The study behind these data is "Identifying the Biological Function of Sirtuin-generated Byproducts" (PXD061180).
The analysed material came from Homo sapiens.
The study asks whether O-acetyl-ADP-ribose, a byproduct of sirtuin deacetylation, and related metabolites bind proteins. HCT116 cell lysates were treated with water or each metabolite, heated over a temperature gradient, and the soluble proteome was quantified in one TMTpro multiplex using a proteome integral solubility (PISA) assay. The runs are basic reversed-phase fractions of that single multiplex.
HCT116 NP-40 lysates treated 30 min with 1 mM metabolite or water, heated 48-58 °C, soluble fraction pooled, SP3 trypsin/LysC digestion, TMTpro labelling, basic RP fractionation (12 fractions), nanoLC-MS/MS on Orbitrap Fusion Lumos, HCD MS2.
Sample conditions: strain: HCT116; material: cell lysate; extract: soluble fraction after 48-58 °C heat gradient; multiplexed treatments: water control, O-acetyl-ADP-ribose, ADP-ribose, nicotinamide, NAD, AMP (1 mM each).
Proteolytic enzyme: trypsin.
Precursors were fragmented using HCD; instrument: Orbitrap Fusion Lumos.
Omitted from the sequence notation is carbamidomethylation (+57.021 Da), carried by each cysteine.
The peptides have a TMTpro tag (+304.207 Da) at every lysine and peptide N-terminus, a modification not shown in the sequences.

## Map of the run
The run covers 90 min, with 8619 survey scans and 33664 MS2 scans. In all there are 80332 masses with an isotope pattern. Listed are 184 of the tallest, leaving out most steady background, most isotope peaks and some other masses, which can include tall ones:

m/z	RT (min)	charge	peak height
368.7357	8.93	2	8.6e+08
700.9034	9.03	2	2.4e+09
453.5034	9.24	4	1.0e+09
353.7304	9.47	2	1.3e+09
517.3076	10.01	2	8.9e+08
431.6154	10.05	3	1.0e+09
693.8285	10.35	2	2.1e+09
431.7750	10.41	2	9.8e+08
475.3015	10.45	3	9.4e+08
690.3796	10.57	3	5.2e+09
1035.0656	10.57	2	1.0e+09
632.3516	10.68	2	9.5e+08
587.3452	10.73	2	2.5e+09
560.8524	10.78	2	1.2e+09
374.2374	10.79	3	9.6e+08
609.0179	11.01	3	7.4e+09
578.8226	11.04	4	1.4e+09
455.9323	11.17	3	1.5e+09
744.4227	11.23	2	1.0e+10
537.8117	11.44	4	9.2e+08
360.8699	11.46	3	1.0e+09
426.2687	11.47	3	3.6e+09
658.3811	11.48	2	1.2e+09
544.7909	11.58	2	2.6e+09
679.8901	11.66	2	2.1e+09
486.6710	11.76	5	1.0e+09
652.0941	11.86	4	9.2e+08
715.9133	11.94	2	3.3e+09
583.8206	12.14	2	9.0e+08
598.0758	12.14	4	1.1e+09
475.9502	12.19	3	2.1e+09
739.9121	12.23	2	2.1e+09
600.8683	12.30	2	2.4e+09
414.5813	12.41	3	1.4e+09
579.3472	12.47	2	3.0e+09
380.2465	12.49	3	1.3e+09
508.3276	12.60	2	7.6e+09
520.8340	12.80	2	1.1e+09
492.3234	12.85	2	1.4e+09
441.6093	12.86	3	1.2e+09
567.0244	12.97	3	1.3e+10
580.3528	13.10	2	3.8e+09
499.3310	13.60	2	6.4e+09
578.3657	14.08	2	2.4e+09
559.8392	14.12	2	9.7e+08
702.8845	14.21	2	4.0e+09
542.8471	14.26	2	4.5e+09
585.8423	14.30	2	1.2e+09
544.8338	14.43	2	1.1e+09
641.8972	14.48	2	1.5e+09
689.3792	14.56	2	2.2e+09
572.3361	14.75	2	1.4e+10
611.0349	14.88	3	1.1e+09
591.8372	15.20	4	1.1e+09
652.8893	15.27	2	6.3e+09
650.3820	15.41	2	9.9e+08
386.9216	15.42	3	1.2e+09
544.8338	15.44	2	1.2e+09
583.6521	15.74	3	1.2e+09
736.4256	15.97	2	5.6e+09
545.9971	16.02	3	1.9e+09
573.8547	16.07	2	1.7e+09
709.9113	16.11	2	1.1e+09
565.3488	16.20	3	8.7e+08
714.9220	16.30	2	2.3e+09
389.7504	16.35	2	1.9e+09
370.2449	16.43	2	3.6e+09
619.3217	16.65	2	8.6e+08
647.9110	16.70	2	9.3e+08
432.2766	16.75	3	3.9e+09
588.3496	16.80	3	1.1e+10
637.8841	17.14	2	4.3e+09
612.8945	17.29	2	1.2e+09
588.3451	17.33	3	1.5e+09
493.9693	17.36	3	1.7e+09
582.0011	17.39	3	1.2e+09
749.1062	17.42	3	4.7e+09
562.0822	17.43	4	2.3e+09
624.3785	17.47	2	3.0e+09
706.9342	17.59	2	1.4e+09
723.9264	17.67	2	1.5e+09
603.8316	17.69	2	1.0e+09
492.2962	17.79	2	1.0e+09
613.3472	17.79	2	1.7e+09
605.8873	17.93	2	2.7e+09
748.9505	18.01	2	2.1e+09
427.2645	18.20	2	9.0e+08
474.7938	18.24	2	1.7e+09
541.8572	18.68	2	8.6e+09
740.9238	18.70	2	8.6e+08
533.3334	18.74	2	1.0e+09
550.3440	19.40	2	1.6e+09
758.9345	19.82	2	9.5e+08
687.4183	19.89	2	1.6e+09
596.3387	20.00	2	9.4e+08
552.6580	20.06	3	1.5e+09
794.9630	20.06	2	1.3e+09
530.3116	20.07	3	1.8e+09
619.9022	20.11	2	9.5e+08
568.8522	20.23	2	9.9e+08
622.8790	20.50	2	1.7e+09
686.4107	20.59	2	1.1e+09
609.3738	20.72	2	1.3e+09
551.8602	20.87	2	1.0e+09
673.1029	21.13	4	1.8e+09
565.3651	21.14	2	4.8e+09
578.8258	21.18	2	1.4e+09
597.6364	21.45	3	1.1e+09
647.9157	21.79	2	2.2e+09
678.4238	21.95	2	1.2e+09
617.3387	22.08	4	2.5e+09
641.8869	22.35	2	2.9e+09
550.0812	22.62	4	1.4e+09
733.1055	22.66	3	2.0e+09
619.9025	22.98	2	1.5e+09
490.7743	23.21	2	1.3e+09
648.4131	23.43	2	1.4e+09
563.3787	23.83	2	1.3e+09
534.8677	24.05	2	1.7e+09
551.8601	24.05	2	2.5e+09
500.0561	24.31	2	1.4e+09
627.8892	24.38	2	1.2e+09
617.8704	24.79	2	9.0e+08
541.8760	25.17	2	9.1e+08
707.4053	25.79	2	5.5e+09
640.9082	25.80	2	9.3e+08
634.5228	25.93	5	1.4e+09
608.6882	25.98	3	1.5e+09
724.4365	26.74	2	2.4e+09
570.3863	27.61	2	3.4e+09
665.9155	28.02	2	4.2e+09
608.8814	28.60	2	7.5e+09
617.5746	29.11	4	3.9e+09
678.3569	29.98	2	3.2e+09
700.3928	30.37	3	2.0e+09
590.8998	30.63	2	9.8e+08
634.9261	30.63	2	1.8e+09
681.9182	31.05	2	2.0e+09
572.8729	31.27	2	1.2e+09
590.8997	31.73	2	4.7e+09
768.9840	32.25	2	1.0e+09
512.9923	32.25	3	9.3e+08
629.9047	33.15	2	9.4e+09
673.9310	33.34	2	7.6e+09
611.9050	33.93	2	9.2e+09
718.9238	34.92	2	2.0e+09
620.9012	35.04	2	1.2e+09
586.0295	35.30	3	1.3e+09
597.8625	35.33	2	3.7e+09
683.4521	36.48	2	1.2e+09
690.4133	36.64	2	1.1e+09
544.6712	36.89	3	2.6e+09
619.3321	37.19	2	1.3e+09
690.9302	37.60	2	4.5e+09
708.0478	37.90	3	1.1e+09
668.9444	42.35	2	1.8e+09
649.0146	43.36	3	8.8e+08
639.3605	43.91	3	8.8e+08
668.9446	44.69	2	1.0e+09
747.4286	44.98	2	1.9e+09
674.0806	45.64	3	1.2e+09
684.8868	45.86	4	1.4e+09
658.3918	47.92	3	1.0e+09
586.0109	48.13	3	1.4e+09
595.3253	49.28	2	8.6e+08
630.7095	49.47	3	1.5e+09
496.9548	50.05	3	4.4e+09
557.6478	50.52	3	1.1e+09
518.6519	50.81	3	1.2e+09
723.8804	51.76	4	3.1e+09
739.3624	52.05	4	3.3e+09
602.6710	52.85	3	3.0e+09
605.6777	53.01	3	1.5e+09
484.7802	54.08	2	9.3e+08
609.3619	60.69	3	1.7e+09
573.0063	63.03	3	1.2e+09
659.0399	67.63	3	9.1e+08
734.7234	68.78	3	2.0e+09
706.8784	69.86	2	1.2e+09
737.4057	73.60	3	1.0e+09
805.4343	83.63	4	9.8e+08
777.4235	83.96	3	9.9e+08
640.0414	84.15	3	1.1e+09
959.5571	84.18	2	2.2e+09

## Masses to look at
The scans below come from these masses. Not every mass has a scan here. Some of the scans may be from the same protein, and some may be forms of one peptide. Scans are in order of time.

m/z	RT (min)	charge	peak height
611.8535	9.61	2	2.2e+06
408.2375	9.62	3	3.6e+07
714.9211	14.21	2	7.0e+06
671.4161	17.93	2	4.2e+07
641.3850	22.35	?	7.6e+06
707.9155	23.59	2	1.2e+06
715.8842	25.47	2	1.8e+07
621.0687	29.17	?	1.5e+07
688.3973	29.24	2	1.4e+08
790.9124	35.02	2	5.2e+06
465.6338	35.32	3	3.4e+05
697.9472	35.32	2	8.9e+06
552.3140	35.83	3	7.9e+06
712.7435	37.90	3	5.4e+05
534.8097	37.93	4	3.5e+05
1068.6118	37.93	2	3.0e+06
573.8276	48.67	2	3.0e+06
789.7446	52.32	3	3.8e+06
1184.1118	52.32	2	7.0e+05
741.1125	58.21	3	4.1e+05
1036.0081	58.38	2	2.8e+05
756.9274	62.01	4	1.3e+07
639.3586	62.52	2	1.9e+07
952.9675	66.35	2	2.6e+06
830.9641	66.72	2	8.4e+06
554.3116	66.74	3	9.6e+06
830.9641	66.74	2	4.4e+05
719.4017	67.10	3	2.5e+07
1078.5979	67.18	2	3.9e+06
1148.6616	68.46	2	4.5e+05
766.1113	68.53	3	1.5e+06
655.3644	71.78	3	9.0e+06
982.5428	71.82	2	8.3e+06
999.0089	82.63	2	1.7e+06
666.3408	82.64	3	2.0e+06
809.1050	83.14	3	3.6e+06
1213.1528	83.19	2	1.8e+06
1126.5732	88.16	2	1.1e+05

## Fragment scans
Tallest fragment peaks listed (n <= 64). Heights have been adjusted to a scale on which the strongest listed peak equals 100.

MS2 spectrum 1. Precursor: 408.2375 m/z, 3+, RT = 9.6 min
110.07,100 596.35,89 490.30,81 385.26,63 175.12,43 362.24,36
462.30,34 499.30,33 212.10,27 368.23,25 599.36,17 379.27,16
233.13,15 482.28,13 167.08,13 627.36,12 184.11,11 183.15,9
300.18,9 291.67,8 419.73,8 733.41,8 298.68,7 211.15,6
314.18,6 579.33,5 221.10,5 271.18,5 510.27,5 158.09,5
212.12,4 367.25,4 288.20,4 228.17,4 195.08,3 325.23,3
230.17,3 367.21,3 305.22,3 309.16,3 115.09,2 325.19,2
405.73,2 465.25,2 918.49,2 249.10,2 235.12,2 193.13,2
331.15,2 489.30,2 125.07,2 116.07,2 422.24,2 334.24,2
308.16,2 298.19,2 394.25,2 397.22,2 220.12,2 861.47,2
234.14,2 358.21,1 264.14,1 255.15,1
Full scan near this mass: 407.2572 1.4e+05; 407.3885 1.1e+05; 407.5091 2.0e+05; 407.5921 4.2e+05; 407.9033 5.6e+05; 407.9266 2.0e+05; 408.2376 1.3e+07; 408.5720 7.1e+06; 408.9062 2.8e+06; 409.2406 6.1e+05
Match: GQHPNPLR (0.99)
What each peak is:
m/z 110.07: Imm-H
m/z 158.09: y1-NH3
m/z 175.12: y1
m/z 183.15: PL-CO internal
m/z 184.11: PN-CO internal
m/z 193.13: y3^2+
m/z 211.15: PL internal
m/z 212.10: PN internal
m/z 235.12: HP internal
m/z 271.18: y2-NH3
m/z 288.20: y2
m/z 298.68: y5^2+
m/z 305.22: whole tag
m/z 309.16: PNP internal
m/z 314.18: b3^2+
m/z 325.19: NPL internal
m/z 334.24: a1
m/z 362.24: b1
m/z 367.21: y6^2+
m/z 367.25: y3-H2O
m/z 368.23: y3-NH3
m/z 385.26: y3
m/z 419.73: b5^2+
m/z 422.24: PNPL internal
m/z 462.30: a2
m/z 482.28: y4-NH3
m/z 490.30: b2
m/z 499.30: y4
m/z 579.33: y5-NH3
m/z 596.35: y5
m/z 599.36: a3
m/z 627.36: b3
m/z 733.41: y6
m/z 861.47: y7

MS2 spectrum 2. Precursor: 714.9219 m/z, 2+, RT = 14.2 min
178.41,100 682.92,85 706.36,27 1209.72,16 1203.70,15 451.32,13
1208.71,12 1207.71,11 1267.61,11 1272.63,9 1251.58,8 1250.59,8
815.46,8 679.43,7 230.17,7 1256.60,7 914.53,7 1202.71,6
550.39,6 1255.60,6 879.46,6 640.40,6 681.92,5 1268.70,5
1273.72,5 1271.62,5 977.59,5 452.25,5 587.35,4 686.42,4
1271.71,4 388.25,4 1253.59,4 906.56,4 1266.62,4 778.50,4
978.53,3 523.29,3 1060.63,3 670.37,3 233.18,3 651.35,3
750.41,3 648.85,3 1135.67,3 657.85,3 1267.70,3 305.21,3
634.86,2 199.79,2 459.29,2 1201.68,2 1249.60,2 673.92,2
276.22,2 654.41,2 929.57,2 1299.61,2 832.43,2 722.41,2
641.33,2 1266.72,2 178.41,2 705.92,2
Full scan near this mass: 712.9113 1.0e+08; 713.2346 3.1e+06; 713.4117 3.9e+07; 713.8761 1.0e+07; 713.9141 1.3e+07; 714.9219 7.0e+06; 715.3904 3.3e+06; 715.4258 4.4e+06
Match: M[Oxidation]AQVEVK (0.90)
What each peak is:
m/z 305.21: whole tag
m/z 451.32: y1
m/z 452.25: b1
m/z 459.29: b2-CH4SO
m/z 523.29: b2
m/z 550.39: y2
m/z 587.35: b3-CH4SO
m/z 651.35: b3
m/z 679.43: y3
m/z 682.92: precursor-CH4SO^2+
m/z 686.42: b4-CH4SO
m/z 705.92: precursor-H2O^2+
m/z 722.41: a4
m/z 750.41: b4
m/z 778.50: y4
m/z 815.46: b5-CH4SO
m/z 879.46: b5
m/z 906.56: y5
m/z 914.53: b6-CH4SO
m/z 977.59: y6
m/z 978.53: b6

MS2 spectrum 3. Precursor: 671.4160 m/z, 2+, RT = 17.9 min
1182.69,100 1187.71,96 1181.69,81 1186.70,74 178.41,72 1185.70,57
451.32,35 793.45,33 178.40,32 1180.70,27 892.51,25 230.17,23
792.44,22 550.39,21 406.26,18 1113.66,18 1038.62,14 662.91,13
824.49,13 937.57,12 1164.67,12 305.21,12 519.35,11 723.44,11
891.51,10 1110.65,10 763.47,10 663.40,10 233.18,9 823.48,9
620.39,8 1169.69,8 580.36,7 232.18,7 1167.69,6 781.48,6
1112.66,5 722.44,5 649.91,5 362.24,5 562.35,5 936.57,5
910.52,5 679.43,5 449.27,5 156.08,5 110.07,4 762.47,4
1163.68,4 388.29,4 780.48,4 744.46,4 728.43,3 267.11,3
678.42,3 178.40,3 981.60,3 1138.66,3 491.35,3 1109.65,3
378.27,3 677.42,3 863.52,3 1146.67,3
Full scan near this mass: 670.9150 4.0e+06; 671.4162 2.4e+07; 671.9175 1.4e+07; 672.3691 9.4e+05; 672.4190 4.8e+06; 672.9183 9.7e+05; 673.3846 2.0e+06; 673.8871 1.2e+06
Match: TLTGDVK (0.98)
What each peak is:
m/z 305.21: whole tag
m/z 378.27: a1
m/z 406.26: b1
m/z 451.32: y1
m/z 491.35: a2
m/z 519.35: b2
m/z 550.39: y2
m/z 620.39: b3
m/z 677.42: b4
m/z 722.44: y4
m/z 792.44: b5
m/z 823.48: y5
m/z 863.52: a6
m/z 891.51: b6
m/z 936.57: y6

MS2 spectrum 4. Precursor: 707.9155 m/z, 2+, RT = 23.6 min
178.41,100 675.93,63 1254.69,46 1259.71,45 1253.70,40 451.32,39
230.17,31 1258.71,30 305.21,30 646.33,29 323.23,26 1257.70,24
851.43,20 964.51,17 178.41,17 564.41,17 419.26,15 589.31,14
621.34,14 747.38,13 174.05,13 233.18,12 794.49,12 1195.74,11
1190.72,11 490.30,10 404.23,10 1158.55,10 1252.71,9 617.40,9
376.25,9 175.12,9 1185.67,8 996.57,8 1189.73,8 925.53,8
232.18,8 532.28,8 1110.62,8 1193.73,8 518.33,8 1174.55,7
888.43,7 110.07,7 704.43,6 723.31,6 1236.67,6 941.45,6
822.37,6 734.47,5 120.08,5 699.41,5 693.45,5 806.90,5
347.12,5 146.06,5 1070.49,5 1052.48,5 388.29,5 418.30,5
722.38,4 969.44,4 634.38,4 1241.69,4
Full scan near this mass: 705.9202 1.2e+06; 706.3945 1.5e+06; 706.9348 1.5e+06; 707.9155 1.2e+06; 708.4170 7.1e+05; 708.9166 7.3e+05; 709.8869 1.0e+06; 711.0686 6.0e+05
Match: NAMTELK (0.99)
What each peak is:
m/z 305.21: whole tag
m/z 419.26: b1
m/z 451.32: y1
m/z 490.30: b2
m/z 564.41: y2
m/z 621.34: b3
m/z 693.45: y3
m/z 699.41: precursor-NH3^2+
m/z 722.38: b4
m/z 794.49: y4
m/z 851.43: b5
m/z 925.53: y5
m/z 964.51: b6
m/z 996.57: y6

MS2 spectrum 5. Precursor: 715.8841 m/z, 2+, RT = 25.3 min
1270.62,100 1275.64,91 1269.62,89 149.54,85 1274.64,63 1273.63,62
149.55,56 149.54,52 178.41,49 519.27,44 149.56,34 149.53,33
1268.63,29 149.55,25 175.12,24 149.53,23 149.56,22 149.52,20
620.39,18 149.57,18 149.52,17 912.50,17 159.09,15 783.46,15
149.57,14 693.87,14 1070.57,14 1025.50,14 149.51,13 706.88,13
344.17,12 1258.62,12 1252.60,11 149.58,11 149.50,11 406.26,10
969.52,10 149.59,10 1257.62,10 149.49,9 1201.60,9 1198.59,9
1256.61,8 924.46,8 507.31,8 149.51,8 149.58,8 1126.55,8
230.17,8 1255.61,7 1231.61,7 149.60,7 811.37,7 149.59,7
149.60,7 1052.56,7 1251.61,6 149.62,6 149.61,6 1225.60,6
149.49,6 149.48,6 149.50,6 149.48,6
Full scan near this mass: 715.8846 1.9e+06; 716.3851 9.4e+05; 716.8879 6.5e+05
Match: TTLYEGTWR (0.99)
What each peak is:
m/z 159.09: Imm-W
m/z 175.12: y1
m/z 344.17: y2-NH3
m/z 406.26: b1
m/z 507.31: b2
m/z 519.27: y4
m/z 620.39: b3
m/z 706.88: precursor-H2O^2+
m/z 783.46: b4
m/z 811.37: y6
m/z 912.50: b5
m/z 924.46: y7
m/z 969.52: b6
m/z 1025.50: y8
m/z 1052.56: b7-H2O
m/z 1070.57: b7

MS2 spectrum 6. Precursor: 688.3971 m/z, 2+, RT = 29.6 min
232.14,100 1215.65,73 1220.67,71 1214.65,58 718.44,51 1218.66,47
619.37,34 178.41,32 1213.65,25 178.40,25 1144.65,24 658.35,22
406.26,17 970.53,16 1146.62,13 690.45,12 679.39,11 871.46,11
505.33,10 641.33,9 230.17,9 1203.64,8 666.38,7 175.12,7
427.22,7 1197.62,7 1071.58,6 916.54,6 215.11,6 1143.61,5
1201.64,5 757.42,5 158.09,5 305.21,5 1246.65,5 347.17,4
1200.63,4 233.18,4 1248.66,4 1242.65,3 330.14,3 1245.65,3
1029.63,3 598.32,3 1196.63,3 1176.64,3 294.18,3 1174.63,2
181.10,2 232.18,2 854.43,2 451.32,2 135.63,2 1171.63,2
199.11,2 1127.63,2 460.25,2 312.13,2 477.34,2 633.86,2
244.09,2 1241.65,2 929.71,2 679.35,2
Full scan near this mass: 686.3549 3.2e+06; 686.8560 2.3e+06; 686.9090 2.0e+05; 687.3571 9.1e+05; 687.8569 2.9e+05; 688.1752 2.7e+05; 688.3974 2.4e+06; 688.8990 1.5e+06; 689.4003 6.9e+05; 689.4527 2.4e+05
Match: TVNVPTLDGR (0.99)
What each peak is:
m/z 158.09: y1-NH3
m/z 175.12: y1
m/z 181.10: PT-H2O internal
m/z 199.11: PT internal
m/z 215.11: y2-NH3
m/z 232.14: y2
m/z 305.21: whole tag
m/z 330.14: y3-NH3
m/z 347.17: y3
m/z 406.26: b1
m/z 427.22: PTLD internal
m/z 460.25: y4
m/z 477.34: a2
m/z 505.33: b2
m/z 619.37: b3
m/z 641.33: y6-NH3
m/z 658.35: y6
m/z 679.39: precursor-H2O^2+
m/z 690.45: a4
m/z 718.44: b4
m/z 757.42: y7
m/z 854.43: y8-NH3
m/z 871.46: y8
m/z 916.54: b6
m/z 970.53: y9
m/z 1029.63: b7
m/z 1127.63: b8-NH3
m/z 1144.65: b8

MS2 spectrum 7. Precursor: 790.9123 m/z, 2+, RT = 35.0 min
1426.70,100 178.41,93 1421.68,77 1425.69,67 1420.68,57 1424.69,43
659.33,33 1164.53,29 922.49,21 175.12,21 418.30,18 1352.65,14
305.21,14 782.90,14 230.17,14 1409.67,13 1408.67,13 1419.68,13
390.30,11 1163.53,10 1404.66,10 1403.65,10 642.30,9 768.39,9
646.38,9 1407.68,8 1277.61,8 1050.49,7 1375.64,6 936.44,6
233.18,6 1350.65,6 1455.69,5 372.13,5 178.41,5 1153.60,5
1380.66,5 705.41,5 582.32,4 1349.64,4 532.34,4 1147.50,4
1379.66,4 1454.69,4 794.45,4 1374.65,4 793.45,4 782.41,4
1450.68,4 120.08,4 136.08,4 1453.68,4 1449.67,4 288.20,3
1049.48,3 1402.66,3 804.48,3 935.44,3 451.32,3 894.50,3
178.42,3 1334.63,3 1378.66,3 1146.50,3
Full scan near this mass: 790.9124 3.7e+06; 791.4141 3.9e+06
Match: INNFEPNCLR (0.99)
What each peak is:
m/z 120.08: Imm-F
m/z 175.12: y1
m/z 288.20: y2
m/z 305.21: whole tag
m/z 390.30: a1
m/z 418.30: b1
m/z 532.34: b2
m/z 642.30: y5-NH3
m/z 646.38: b3
m/z 659.33: y5
m/z 793.45: b4
m/z 894.50: a5
m/z 922.49: b5
m/z 935.44: y7
m/z 1049.48: y8
m/z 1146.50: y9-NH3
m/z 1163.53: y9

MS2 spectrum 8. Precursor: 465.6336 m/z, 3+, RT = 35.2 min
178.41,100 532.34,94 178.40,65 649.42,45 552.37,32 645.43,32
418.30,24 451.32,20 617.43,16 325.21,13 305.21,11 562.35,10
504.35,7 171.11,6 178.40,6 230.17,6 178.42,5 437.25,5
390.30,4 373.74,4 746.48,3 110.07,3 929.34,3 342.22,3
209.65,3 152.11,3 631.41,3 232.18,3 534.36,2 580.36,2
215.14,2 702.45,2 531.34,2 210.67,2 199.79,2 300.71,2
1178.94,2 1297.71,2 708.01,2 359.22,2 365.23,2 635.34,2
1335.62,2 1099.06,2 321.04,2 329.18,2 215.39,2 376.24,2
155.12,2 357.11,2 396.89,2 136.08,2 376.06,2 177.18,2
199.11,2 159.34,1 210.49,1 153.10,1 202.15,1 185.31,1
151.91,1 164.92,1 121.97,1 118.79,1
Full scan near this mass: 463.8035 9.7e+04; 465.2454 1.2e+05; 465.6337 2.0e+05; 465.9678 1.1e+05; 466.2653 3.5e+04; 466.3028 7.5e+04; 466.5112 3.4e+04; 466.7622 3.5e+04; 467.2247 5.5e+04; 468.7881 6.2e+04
Match: LNITPTK (0.98)
What each peak is:
m/z 171.11: TP-CO internal
m/z 199.11: TP internal
m/z 215.14: IT internal
m/z 305.21: whole tag
m/z 325.21: y3^2+
m/z 329.18: NIT internal
m/z 390.30: a1
m/z 418.30: b1
m/z 451.32: y1
m/z 504.35: a2
m/z 532.34: b2
m/z 534.36: y2-H2O
m/z 552.37: y2
m/z 617.43: a3
m/z 631.41: y3-H2O
m/z 645.43: b3
m/z 649.42: y3
m/z 746.48: b4

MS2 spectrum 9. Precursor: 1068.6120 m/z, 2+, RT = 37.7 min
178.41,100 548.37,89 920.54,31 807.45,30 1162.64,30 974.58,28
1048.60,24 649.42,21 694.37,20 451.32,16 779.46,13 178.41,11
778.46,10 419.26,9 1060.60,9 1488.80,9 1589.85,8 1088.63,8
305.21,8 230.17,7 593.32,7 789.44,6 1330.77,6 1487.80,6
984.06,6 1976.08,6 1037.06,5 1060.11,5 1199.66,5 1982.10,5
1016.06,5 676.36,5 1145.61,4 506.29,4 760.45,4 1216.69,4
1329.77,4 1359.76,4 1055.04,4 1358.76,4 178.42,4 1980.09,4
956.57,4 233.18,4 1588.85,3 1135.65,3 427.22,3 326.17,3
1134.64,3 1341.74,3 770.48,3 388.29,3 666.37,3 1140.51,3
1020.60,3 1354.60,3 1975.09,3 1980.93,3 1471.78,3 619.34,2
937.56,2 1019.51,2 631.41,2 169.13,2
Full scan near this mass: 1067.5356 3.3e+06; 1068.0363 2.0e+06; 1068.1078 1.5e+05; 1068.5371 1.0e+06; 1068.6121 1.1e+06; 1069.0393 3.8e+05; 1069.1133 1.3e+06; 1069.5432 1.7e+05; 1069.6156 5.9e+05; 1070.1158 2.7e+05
Match: NSSTIIQNPVETPK (0.99)
What each peak is:
m/z 305.21: whole tag
m/z 326.17: PVE internal
m/z 419.26: b1
m/z 427.22: PVET internal
m/z 451.32: y1
m/z 506.29: b2
m/z 548.37: y2
m/z 593.32: b3
m/z 631.41: y3-H2O
m/z 649.42: y3
m/z 666.37: a4
m/z 676.36: b4-H2O
m/z 694.37: b4
m/z 760.45: y4-H2O
m/z 778.46: y4
m/z 779.46: a5
m/z 789.44: b5-H2O
m/z 807.45: b5
m/z 920.54: b6
m/z 956.57: y6-H2O
m/z 974.58: y6
m/z 1020.60: a7
m/z 1048.60: b7
m/z 1060.11: precursor-NH3^2+
m/z 1060.60: precursor-NH3^2+ isotope
m/z 1088.63: y7
m/z 1134.64: a8
m/z 1135.65: a8 isotope
m/z 1145.61: b8-NH3
m/z 1162.64: b8
m/z 1199.66: y8-NH3
m/z 1216.69: y8
m/z 1329.77: y9
m/z 1330.77: a10
m/z 1341.74: b10-NH3
m/z 1358.76: b10
m/z 1359.76: b10 isotope
m/z 1487.80: b11
m/z 1488.80: b11 isotope
m/z 1588.85: b12

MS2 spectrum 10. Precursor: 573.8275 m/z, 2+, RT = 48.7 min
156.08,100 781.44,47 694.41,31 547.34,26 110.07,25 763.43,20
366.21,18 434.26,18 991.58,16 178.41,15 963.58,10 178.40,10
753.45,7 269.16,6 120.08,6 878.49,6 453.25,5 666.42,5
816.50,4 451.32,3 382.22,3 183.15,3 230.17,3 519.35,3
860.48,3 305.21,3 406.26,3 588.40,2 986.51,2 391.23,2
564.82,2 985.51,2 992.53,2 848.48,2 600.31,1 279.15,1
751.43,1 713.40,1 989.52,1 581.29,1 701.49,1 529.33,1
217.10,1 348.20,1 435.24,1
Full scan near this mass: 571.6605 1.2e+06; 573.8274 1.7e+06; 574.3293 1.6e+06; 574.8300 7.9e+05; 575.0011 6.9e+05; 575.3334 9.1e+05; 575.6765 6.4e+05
Match: ELFSPLH (0.99)
What each peak is:
m/z 110.07: Imm-H
m/z 120.08: Imm-F
m/z 156.08: y1
m/z 269.16: y2
m/z 305.21: whole tag
m/z 348.20: y3-H2O
m/z 366.21: y3
m/z 406.26: a1
m/z 434.26: b1
m/z 435.24: y4-H2O
m/z 453.25: y4
m/z 519.35: a2
m/z 529.33: b2-H2O
m/z 547.34: b2
m/z 564.82: precursor-H2O^2+
m/z 600.31: y5
m/z 666.42: a3
m/z 694.41: b3
m/z 713.40: y6
m/z 753.45: a4
m/z 763.43: b4-H2O
m/z 781.44: b4
m/z 860.48: b5-H2O
m/z 878.49: b5
m/z 963.58: a6
m/z 991.58: b6

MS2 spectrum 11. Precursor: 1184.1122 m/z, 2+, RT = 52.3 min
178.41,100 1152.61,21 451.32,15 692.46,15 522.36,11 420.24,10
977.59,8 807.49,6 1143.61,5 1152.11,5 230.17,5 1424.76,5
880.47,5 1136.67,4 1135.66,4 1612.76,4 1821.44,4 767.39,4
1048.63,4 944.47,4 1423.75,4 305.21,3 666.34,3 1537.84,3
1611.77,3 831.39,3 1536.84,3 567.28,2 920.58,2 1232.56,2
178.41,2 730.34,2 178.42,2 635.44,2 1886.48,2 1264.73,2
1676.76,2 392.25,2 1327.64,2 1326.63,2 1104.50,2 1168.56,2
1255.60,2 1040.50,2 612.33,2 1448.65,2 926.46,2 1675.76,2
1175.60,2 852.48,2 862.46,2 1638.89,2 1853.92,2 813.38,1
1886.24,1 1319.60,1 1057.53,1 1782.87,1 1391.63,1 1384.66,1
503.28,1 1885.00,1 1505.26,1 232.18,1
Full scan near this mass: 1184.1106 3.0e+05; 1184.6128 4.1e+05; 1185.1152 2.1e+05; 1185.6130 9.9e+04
Match: DM[Oxidation]YTICQSAGLDGLAK (0.99)
What each peak is:
m/z 305.21: whole tag
m/z 392.25: a1
m/z 420.24: b1
m/z 451.32: y1
m/z 503.28: b2-CH4SO
m/z 522.36: y2
m/z 567.28: b2
m/z 635.44: y3
m/z 666.34: b3-CH4SO
m/z 692.46: y4
m/z 730.34: b3
m/z 767.39: b4-CH4SO
m/z 807.49: y5
m/z 813.38: b4-H2O
m/z 831.39: b4
m/z 880.47: b5-CH4SO
m/z 920.58: y6
m/z 926.46: b5-H2O
m/z 944.47: b5
m/z 977.59: y7
m/z 1040.50: b6-CH4SO
m/z 1048.63: y8
m/z 1104.50: b6
m/z 1135.66: y9
m/z 1136.67: y9 isotope
m/z 1152.11: precursor-CH4SO^2+
m/z 1168.56: b7-CH4SO
m/z 1175.60: precursor-NH3^2+
m/z 1232.56: b7
m/z 1255.60: b8-CH4SO
m/z 1319.60: b8
m/z 1326.63: b9-CH4SO
m/z 1327.64: b9-CH4SO isotope
m/z 1423.75: y11
m/z 1424.76: y11 isotope
m/z 1536.84: y12
m/z 1537.84: y12 isotope
m/z 1611.77: b12-CH4SO
m/z 1612.76: b12-CH4SO isotope
m/z 1675.76: b12
m/z 1676.76: b12 isotope

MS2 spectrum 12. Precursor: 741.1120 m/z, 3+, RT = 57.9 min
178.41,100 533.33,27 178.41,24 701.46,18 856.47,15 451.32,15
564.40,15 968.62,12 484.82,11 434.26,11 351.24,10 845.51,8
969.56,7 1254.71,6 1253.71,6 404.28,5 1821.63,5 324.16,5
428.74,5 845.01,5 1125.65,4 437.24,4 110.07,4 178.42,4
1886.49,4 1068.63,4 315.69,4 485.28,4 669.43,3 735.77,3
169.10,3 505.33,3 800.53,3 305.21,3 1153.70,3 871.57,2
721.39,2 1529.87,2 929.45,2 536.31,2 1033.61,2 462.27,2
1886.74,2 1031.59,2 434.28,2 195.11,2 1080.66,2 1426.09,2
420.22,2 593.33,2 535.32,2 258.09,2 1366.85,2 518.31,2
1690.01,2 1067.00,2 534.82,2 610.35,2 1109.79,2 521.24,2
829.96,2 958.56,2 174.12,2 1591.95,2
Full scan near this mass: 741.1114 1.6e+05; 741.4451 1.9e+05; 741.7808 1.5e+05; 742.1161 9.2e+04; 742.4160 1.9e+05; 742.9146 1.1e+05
Match: EVPPELVGQPAVHLK (0.99)
What each peak is:
m/z 110.07: Imm-H
m/z 169.10: PA internal
m/z 195.11: PP internal
m/z 305.21: whole tag
m/z 324.16: PPE internal
m/z 351.24: y3^2+
m/z 434.26: b1
m/z 437.24: PPEL internal
m/z 451.32: y1
m/z 484.82: y6^2+
m/z 505.33: a2
m/z 518.31: PAVHL internal
m/z 533.33: b2
m/z 536.31: PPELV internal
m/z 564.40: y2
m/z 593.33: PPELVG internal
m/z 701.46: y3
m/z 800.53: y4
m/z 845.01: y13^2+
m/z 845.51: y13^2+ isotope
m/z 856.47: b5
m/z 871.57: y5
m/z 968.62: y6
m/z 969.56: b6
m/z 1068.63: b7
m/z 1125.65: b8
m/z 1153.70: y8
m/z 1253.71: b9
m/z 1254.71: b9 isotope
m/z 1591.95: y12

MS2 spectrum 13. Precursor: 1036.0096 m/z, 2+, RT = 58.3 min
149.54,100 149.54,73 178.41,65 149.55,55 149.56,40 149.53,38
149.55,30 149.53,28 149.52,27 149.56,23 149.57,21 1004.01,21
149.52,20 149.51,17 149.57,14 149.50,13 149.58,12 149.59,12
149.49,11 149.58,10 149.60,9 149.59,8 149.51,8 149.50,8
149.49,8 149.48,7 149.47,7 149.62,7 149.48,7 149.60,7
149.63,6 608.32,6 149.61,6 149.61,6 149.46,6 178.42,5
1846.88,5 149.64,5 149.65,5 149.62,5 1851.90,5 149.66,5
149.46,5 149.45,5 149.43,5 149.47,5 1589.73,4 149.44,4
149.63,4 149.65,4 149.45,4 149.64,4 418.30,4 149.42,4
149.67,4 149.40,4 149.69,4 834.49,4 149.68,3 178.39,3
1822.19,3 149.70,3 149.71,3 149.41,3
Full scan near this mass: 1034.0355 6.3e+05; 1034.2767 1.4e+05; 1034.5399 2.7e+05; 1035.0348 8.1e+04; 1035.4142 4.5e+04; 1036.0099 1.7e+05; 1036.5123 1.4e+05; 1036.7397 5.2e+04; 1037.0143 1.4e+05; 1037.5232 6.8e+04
Match: ISSIEFGYM[Oxidation]DYAQAR (0.60) or another sequence or form (0.40)
What each peak is:
m/z 418.30: b1
m/z 608.32: y5
m/z 834.49: b5
m/z 1004.01: precursor-CH4SO^2+
m/z 1589.73: y14-CH4SO

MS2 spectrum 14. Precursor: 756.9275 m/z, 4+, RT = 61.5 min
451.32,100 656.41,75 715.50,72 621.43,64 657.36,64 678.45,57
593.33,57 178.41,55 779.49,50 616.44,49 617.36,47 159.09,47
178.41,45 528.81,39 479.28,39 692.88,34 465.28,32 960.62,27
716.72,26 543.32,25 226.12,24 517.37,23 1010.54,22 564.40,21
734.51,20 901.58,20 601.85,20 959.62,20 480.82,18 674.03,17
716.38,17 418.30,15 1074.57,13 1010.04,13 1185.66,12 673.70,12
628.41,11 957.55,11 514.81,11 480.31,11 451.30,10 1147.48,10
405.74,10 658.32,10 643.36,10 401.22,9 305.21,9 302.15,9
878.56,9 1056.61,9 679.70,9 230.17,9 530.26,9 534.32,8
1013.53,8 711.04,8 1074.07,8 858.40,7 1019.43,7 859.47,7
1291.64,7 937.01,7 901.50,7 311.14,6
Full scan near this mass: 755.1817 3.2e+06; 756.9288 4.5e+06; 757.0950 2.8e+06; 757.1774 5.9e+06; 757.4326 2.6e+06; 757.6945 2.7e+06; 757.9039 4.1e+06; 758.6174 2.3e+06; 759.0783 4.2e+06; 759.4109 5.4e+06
Match: IVVVWVGTNNHGHTAEQVTGGIK (0.99)
What each peak is:
m/z 159.09: Imm-W
m/z 305.21: whole tag
m/z 418.30: b1
m/z 451.32: y1
m/z 517.37: b2
m/z 564.40: y2
m/z 616.44: b3
m/z 621.43: y3
m/z 673.70: b16^3+
m/z 674.03: b16^3+ isotope
m/z 678.45: y4
m/z 715.50: b4
m/z 716.38: b17^3+
m/z 716.72: b17^3+ isotope
m/z 779.49: y5
m/z 859.47: b13^2+
m/z 878.56: y6
m/z 901.50: b14-NH3^2+
m/z 901.58: b5
m/z 937.01: b15-NH3^2+
m/z 1010.04: b16^2+
m/z 1010.54: b16^2+ isotope
m/z 1074.07: b17^2+
m/z 1074.57: b17^2+ isotope

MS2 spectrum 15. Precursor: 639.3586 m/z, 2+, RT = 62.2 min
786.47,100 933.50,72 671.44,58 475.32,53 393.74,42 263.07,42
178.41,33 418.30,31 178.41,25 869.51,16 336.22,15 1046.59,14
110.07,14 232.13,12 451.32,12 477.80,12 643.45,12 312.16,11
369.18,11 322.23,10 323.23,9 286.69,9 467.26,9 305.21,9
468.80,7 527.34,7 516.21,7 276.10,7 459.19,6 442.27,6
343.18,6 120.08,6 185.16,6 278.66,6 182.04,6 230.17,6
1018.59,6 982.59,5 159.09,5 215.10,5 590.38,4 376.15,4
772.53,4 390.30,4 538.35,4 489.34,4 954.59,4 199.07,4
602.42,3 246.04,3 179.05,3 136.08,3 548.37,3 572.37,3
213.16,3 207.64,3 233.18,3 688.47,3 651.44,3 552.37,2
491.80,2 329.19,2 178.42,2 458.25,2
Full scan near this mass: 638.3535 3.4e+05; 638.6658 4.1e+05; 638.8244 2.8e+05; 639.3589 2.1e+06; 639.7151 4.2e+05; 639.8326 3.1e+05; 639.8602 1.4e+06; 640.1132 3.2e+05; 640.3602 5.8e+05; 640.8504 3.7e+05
Match: LGPVDM[Oxidation]LVN (0.99)
What each peak is:
m/z 185.16: LV-CO internal
m/z 213.16: LV internal
m/z 215.10: y2-NH3
m/z 232.13: y2
m/z 263.07: DM[Oxidation] internal
m/z 305.21: whole tag
m/z 312.16: PVD internal
m/z 369.18: GPVD internal
m/z 376.15: DM[Oxidation]L internal
m/z 390.30: a1
m/z 418.30: b1
m/z 459.19: PVDM[Oxidation] internal
m/z 475.32: b2
m/z 572.37: b3
m/z 643.45: a4
m/z 671.44: b4
m/z 786.47: b5
m/z 869.51: b6-CH4SO
m/z 933.50: b6
m/z 982.59: b7-CH4SO
m/z 1018.59: a7
m/z 1046.59: b7

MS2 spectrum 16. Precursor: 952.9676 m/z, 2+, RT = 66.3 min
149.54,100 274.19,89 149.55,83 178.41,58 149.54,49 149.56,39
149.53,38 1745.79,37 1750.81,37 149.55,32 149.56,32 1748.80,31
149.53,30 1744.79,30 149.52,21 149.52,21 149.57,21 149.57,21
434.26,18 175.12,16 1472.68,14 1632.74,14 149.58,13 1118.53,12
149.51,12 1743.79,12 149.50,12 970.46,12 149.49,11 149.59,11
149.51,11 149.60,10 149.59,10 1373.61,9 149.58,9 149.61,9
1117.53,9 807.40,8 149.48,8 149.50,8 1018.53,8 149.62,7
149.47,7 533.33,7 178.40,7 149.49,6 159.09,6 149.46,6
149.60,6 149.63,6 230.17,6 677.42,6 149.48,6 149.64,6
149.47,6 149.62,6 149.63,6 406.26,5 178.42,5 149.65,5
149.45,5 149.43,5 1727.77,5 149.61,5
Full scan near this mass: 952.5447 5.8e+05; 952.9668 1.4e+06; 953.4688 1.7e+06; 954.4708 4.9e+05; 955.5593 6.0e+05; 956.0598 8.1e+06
Match: EVCNYFWNVDVR (0.90)
What each peak is:
m/z 159.09: Imm-W
m/z 175.12: y1
m/z 274.19: y2
m/z 406.26: a1
m/z 434.26: b1
m/z 533.33: b2
m/z 807.40: b4
m/z 970.46: b5
m/z 1117.53: b6

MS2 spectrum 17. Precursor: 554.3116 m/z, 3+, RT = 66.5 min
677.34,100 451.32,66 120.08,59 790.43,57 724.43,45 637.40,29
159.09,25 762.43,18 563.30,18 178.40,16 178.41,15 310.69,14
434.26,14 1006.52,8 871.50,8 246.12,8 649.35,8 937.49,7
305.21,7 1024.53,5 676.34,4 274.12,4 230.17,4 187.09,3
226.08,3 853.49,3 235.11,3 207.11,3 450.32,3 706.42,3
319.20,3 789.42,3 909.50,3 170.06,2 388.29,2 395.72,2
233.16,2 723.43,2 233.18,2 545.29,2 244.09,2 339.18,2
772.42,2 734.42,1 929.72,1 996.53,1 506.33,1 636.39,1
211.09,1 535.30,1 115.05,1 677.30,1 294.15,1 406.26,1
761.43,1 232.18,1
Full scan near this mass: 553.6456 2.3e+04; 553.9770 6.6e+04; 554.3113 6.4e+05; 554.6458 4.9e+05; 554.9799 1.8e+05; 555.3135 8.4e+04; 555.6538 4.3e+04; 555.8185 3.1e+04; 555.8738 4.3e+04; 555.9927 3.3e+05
Match: EENLFSWK (0.99)
What each peak is:
m/z 120.08: Imm-F
m/z 159.09: Imm-W
m/z 207.11: FS-CO internal
m/z 226.08: EN-H2O internal
m/z 235.11: FS internal
m/z 244.09: EN internal
m/z 246.12: SW-CO internal
m/z 274.12: SW internal
m/z 305.21: whole tag
m/z 310.69: y2-NH3^2+
m/z 319.20: y2^2+
m/z 406.26: a1
m/z 434.26: b1
m/z 451.32: y1
m/z 535.30: a2
m/z 545.29: b2-H2O
m/z 563.30: b2
m/z 637.40: y2
m/z 649.35: a3
m/z 677.34: b3
m/z 706.42: y3-H2O
m/z 724.43: y3
m/z 762.43: a4
m/z 772.42: b4-H2O
m/z 790.43: b4
m/z 853.49: y4-H2O
m/z 871.50: y4
m/z 909.50: a5
m/z 937.49: b5
m/z 996.53: a6
m/z 1006.52: b6-H2O
m/z 1024.53: b6

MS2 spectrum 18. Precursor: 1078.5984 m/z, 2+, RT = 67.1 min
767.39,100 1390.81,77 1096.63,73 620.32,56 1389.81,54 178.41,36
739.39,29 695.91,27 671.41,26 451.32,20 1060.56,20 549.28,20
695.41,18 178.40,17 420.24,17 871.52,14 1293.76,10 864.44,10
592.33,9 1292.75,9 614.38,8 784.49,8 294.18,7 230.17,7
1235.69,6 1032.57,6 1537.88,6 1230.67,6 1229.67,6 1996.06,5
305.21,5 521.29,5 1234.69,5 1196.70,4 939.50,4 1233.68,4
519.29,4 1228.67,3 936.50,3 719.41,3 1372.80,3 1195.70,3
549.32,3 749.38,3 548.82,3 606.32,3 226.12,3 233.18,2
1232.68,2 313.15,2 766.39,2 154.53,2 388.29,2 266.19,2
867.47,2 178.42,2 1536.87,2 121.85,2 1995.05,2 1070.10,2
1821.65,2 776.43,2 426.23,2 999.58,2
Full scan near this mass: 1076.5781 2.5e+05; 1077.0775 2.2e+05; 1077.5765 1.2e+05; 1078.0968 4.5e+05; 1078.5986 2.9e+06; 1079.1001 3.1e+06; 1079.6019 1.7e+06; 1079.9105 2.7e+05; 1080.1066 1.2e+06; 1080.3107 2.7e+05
Match: DEAFPPVPQSLGYK (0.99)
What each peak is:
m/z 226.12: PQ internal
m/z 294.18: PPV internal
m/z 305.21: whole tag
m/z 313.15: PQS internal
m/z 420.24: b1
m/z 426.23: PQSL internal
m/z 451.32: y1
m/z 519.29: PPVPQ internal
m/z 521.29: a2
m/z 548.82: y7^2+
m/z 549.28: b2
m/z 549.32: y7^2+ isotope
m/z 592.33: a3
m/z 606.32: PPVPQS internal
m/z 614.38: y2
m/z 620.32: b3
m/z 671.41: y3
m/z 695.41: y10^2+
m/z 695.91: y10^2+ isotope
m/z 739.39: a4
m/z 749.38: b4-H2O
m/z 767.39: b4
m/z 784.49: y4
m/z 864.44: b5
m/z 871.52: y5
m/z 999.58: y6
m/z 1032.57: a7
m/z 1060.56: b7
m/z 1096.63: y7
m/z 1195.70: y8
m/z 1196.70: y8 isotope
m/z 1292.75: y9
m/z 1293.76: y9 isotope
m/z 1389.81: y10
m/z 1390.81: y10 isotope
m/z 1536.87: y11

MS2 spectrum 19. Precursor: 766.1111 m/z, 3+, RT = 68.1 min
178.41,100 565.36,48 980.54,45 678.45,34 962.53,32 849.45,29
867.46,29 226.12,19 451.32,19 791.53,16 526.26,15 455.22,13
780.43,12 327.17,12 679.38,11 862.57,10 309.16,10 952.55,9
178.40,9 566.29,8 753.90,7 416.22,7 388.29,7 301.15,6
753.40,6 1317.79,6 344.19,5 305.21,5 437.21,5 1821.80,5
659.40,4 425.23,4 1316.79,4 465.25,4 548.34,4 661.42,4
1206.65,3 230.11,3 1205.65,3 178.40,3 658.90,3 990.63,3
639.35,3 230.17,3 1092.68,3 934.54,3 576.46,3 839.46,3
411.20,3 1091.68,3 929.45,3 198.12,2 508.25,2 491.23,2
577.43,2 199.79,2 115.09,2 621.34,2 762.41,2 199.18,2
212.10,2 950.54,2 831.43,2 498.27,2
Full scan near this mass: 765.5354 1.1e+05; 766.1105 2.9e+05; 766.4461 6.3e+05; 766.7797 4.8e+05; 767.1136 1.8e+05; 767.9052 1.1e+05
Match: CTLTSIPQTQALLNK (0.99)
What each peak is:
m/z 198.12: PQ-CO internal
m/z 212.10: QT-H2O internal
m/z 226.12: PQ internal
m/z 230.11: QT internal
m/z 301.15: TQA internal
m/z 305.21: whole tag
m/z 309.16: PQT-H2O internal
m/z 327.17: PQT internal
m/z 451.32: y1
m/z 455.22: PQTQ internal
m/z 465.25: b1
m/z 526.26: PQTQA internal
m/z 548.34: y2-NH3
m/z 565.36: y2
m/z 566.29: b2
m/z 639.35: PQTQAL internal
m/z 658.90: y9^2+
m/z 659.40: y9^2+ isotope
m/z 661.42: y3-NH3
m/z 678.45: y3
m/z 679.38: b3
m/z 762.41: b4-H2O
m/z 780.43: b4
m/z 791.53: y4
m/z 839.46: a5
m/z 849.45: b5-H2O
m/z 862.57: y5
m/z 867.46: b5
m/z 952.55: a6
m/z 962.53: b6-H2O
m/z 980.54: b6
m/z 990.63: y6
m/z 1091.68: y7
m/z 1092.68: y7 isotope
m/z 1205.65: b8
m/z 1206.65: b8 isotope
m/z 1316.79: y9
m/z 1317.79: y9 isotope

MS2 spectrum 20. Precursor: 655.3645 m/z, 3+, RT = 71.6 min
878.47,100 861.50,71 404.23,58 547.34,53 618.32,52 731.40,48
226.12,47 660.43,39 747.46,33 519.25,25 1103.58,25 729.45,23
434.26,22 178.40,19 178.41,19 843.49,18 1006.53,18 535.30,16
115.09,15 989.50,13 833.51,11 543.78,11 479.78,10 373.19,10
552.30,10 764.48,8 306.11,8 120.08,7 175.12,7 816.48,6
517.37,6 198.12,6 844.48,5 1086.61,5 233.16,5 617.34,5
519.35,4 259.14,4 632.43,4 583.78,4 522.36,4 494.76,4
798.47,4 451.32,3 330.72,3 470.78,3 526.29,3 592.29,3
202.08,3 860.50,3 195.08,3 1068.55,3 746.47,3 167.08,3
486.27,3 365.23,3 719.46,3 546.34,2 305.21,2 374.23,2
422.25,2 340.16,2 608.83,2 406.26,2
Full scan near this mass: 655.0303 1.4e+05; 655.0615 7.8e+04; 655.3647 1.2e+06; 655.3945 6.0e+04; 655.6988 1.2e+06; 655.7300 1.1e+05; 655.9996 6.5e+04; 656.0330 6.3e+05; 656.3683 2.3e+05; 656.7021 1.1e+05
Match: ELLSNPQFIVDGATR (0.99)
What each peak is:
m/z 120.08: Imm-F
m/z 175.12: y1
m/z 198.12: PQ-CO internal
m/z 202.08: SN internal
m/z 226.12: PQ internal
m/z 259.14: y2-NH3
m/z 305.21: whole tag
m/z 340.16: NPQ internal
m/z 373.19: PQF internal
m/z 404.23: y4
m/z 406.26: a1
m/z 434.26: b1
m/z 486.27: PQFI internal
m/z 494.76: y9-H2O^2+
m/z 519.25: y5
m/z 519.35: a2
m/z 543.78: y10-NH3^2+
m/z 547.34: b2
m/z 552.30: y10^2+
m/z 618.32: y6
m/z 632.43: a3
m/z 660.43: b3
m/z 719.46: a4
m/z 729.45: b4-H2O
m/z 731.40: y7
m/z 747.46: b4
m/z 833.51: a5
m/z 843.49: b5-H2O
m/z 844.48: b5-NH3
m/z 861.50: b5
m/z 878.47: y8
m/z 989.50: y9-NH3
m/z 1006.53: y9
m/z 1086.61: b7
m/z 1103.58: y10

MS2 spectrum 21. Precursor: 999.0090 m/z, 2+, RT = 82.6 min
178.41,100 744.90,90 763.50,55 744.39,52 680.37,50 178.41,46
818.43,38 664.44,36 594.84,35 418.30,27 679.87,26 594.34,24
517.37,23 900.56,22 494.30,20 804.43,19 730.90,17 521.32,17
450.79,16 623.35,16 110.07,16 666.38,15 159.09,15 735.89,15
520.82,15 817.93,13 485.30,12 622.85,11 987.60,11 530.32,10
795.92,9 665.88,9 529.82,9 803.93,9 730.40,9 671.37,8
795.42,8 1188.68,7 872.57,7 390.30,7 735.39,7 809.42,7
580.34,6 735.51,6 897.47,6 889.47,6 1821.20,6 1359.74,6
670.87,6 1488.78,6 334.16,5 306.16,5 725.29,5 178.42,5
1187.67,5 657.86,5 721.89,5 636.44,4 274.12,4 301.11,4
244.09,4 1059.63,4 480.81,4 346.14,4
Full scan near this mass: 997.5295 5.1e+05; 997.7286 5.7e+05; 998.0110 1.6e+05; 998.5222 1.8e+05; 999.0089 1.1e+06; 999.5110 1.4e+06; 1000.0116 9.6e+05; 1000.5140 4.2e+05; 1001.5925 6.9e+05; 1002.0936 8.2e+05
Match: LVFVHSAEGNEFWSA (0.99)
What each peak is:
m/z 110.07: Imm-H
m/z 159.09: Imm-W
m/z 301.11: EGN internal
m/z 390.30: a1
m/z 418.30: b1
m/z 517.37: b2
m/z 520.82: b7-H2O^2+
m/z 521.32: b7-H2O^2+ isotope
m/z 529.82: b7^2+
m/z 530.32: b7^2+ isotope
m/z 594.34: b8^2+
m/z 594.84: b8^2+ isotope
m/z 622.85: b9^2+
m/z 623.35: b9^2+ isotope
m/z 636.44: a3
m/z 664.44: b3
m/z 670.87: b10-H2O^2+
m/z 671.37: b10-NH3^2+
m/z 679.87: b10^2+
m/z 735.39: b11-H2O^2+
m/z 735.51: a4
m/z 744.39: b11^2+
m/z 744.90: b11^2+ isotope
m/z 763.50: b4
m/z 809.42: b12-NH3^2+
m/z 817.93: b12^2+
m/z 872.57: a5
m/z 900.56: b5
m/z 987.60: b6
m/z 1187.67: b8

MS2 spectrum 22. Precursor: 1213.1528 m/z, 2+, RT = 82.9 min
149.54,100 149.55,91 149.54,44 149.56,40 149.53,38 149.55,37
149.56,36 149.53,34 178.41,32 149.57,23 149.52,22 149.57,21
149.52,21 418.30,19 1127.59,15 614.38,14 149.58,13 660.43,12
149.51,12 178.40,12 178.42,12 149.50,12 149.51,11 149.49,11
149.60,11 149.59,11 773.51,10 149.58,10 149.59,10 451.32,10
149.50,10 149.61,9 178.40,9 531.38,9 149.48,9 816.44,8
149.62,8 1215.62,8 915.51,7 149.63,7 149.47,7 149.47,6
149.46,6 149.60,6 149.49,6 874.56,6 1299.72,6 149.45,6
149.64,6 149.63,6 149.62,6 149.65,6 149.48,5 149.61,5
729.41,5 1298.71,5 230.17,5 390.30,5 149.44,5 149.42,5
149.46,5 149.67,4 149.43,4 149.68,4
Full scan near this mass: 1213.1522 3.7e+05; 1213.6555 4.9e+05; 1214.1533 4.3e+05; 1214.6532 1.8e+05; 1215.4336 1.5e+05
Match: LLELTSSYSPDVSDYK (0.90)
What each peak is:
m/z 390.30: a1
m/z 418.30: b1
m/z 451.32: y1
m/z 531.38: b2
m/z 614.38: y2
m/z 660.43: b3
m/z 729.41: y3
m/z 773.51: b4
m/z 816.44: y4
m/z 874.56: b5
m/z 915.51: y5
m/z 1127.59: y7
m/z 1298.71: b9
m/z 1299.72: b9 isotope

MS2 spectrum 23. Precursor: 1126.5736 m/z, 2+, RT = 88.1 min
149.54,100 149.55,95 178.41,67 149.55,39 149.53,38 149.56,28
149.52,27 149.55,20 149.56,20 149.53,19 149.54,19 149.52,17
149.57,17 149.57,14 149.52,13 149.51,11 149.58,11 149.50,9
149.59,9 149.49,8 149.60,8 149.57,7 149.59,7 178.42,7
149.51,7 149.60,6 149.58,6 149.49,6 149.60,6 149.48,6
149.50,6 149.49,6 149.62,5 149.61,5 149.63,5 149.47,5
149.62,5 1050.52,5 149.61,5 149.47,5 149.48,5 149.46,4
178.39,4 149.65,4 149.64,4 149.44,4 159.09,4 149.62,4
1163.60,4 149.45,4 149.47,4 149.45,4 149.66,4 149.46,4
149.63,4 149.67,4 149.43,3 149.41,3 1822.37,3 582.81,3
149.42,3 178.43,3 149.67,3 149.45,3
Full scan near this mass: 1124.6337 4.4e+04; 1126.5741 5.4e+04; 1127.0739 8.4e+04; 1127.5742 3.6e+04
Match: TDICQGALGDCWLLAAIA (0.60) or another sequence or form (0.40)
What each peak is:
m/z 159.09: Imm-W
m/z 1050.52: b7
m/z 1163.60: b8

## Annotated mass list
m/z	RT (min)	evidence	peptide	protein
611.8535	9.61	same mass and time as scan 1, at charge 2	GQHPNPLR	PAFAH1B3
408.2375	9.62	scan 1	GQHPNPLR	PAFAH1B3
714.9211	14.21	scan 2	M[Oxidation]AQVEVK	LAMB1
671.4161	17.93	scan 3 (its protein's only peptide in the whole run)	TLTGDVK	AKTIP (rests on one peptide)
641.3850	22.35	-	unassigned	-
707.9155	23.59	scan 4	NAMTELK	CERT1
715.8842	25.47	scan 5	TTLYEGTWR	CAPN1
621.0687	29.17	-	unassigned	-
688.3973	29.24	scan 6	TVNVPTLDGR	DNAJB1
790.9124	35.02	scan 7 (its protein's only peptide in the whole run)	INNFEPNCLR	PPFIBP1 (rests on one peptide)
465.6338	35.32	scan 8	LNITPTK	SUPT6H
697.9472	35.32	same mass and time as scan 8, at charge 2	LNITPTK	SUPT6H
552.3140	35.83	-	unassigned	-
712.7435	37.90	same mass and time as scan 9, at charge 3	NSSTIIQNPVETPK	COIL
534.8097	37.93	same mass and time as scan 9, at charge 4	NSSTIIQNPVETPK	COIL
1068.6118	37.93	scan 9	NSSTIIQNPVETPK	COIL
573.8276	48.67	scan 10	ELFSPLH	PAFAH1B3 (or a close relative)
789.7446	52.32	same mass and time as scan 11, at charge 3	DM[Oxidation]YTICQSAGLDGLAK	SUPT6H
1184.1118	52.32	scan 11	DM[Oxidation]YTICQSAGLDGLAK	SUPT6H
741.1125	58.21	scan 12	EVPPELVGQPAVHLK	CAPN1
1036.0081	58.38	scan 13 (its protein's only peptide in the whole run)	ISSIEFGYM[Oxidation]DYAQAR (uncertain)	CHKA, if the peptide is right (rests on one peptide)
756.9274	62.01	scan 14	IVVVWVGTNNHGHTAEQVTGGIK	PAFAH1B3
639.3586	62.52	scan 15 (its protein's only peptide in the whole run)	LGPVDM[Oxidation]LVN	KDSR (rests on one peptide)
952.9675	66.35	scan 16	EVCNYFWNVDVR	CERT1
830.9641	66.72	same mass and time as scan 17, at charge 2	EENLFSWK	COIL
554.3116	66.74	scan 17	EENLFSWK	COIL
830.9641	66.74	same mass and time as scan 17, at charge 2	EENLFSWK	COIL
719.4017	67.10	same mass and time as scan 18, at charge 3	DEAFPPVPQSLGYK	CAPN1
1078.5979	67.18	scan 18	DEAFPPVPQSLGYK	CAPN1
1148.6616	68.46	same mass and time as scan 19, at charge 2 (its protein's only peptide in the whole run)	CTLTSIPQTQALLNK	SEC24A (rests on one peptide)
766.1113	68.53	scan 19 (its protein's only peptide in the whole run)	CTLTSIPQTQALLNK	SEC24A (rests on one peptide)
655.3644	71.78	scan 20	ELLSNPQFIVDGATR	CAPN1
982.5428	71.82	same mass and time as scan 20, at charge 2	ELLSNPQFIVDGATR	CAPN1
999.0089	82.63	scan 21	LVFVHSAEGNEFWSA	CAPN1
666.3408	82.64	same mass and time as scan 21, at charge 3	LVFVHSAEGNEFWSA	CAPN1
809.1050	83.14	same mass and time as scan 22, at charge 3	LLELTSSYSPDVSDYK	COIL
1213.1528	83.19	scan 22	LLELTSSYSPDVSDYK	COIL
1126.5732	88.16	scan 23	TDICQGALGDCWLLAAIA (uncertain)	CAPN1 (or a close relative), if the peptide is right

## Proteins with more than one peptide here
- Scans 1, 10 and 14: 3 peptides of Platelet-activating factor acetylhydrolase IB subunit alpha1 (PAFAH1B3, Q15102). These scans cover residues 60-66, 96-118 and 142-149 of its 231 residues. 1 of the peptides could also come from a close relative.
- Scans 4 and 16: 2 peptides of Ceramide transfer protein (CERT1, Q9Y5P4). These scans cover residues 293-299 and 457-468 of its 624 residues.
- Scans 5, 12, 18, 20 and 21: 5 peptides of Calpain-1 catalytic subunit (CAPN1, P07384). These scans cover residues 58-71, 90-104, 175-189, 368-376 and 447-461 of its 714 residues. Scan 23 may belong here too.
- Scans 8 and 11: 2 peptides of Transcription elongation factor SPT6 (SUPT6H, Q7KZ85). These scans cover residues 522-537 and 616-622 of its 1726 residues.
- Scans 9, 17 and 22: 3 peptides of Coilin (COIL, P38432). These scans cover residues 398-405, 445-458 and 481-496 of its 576 residues.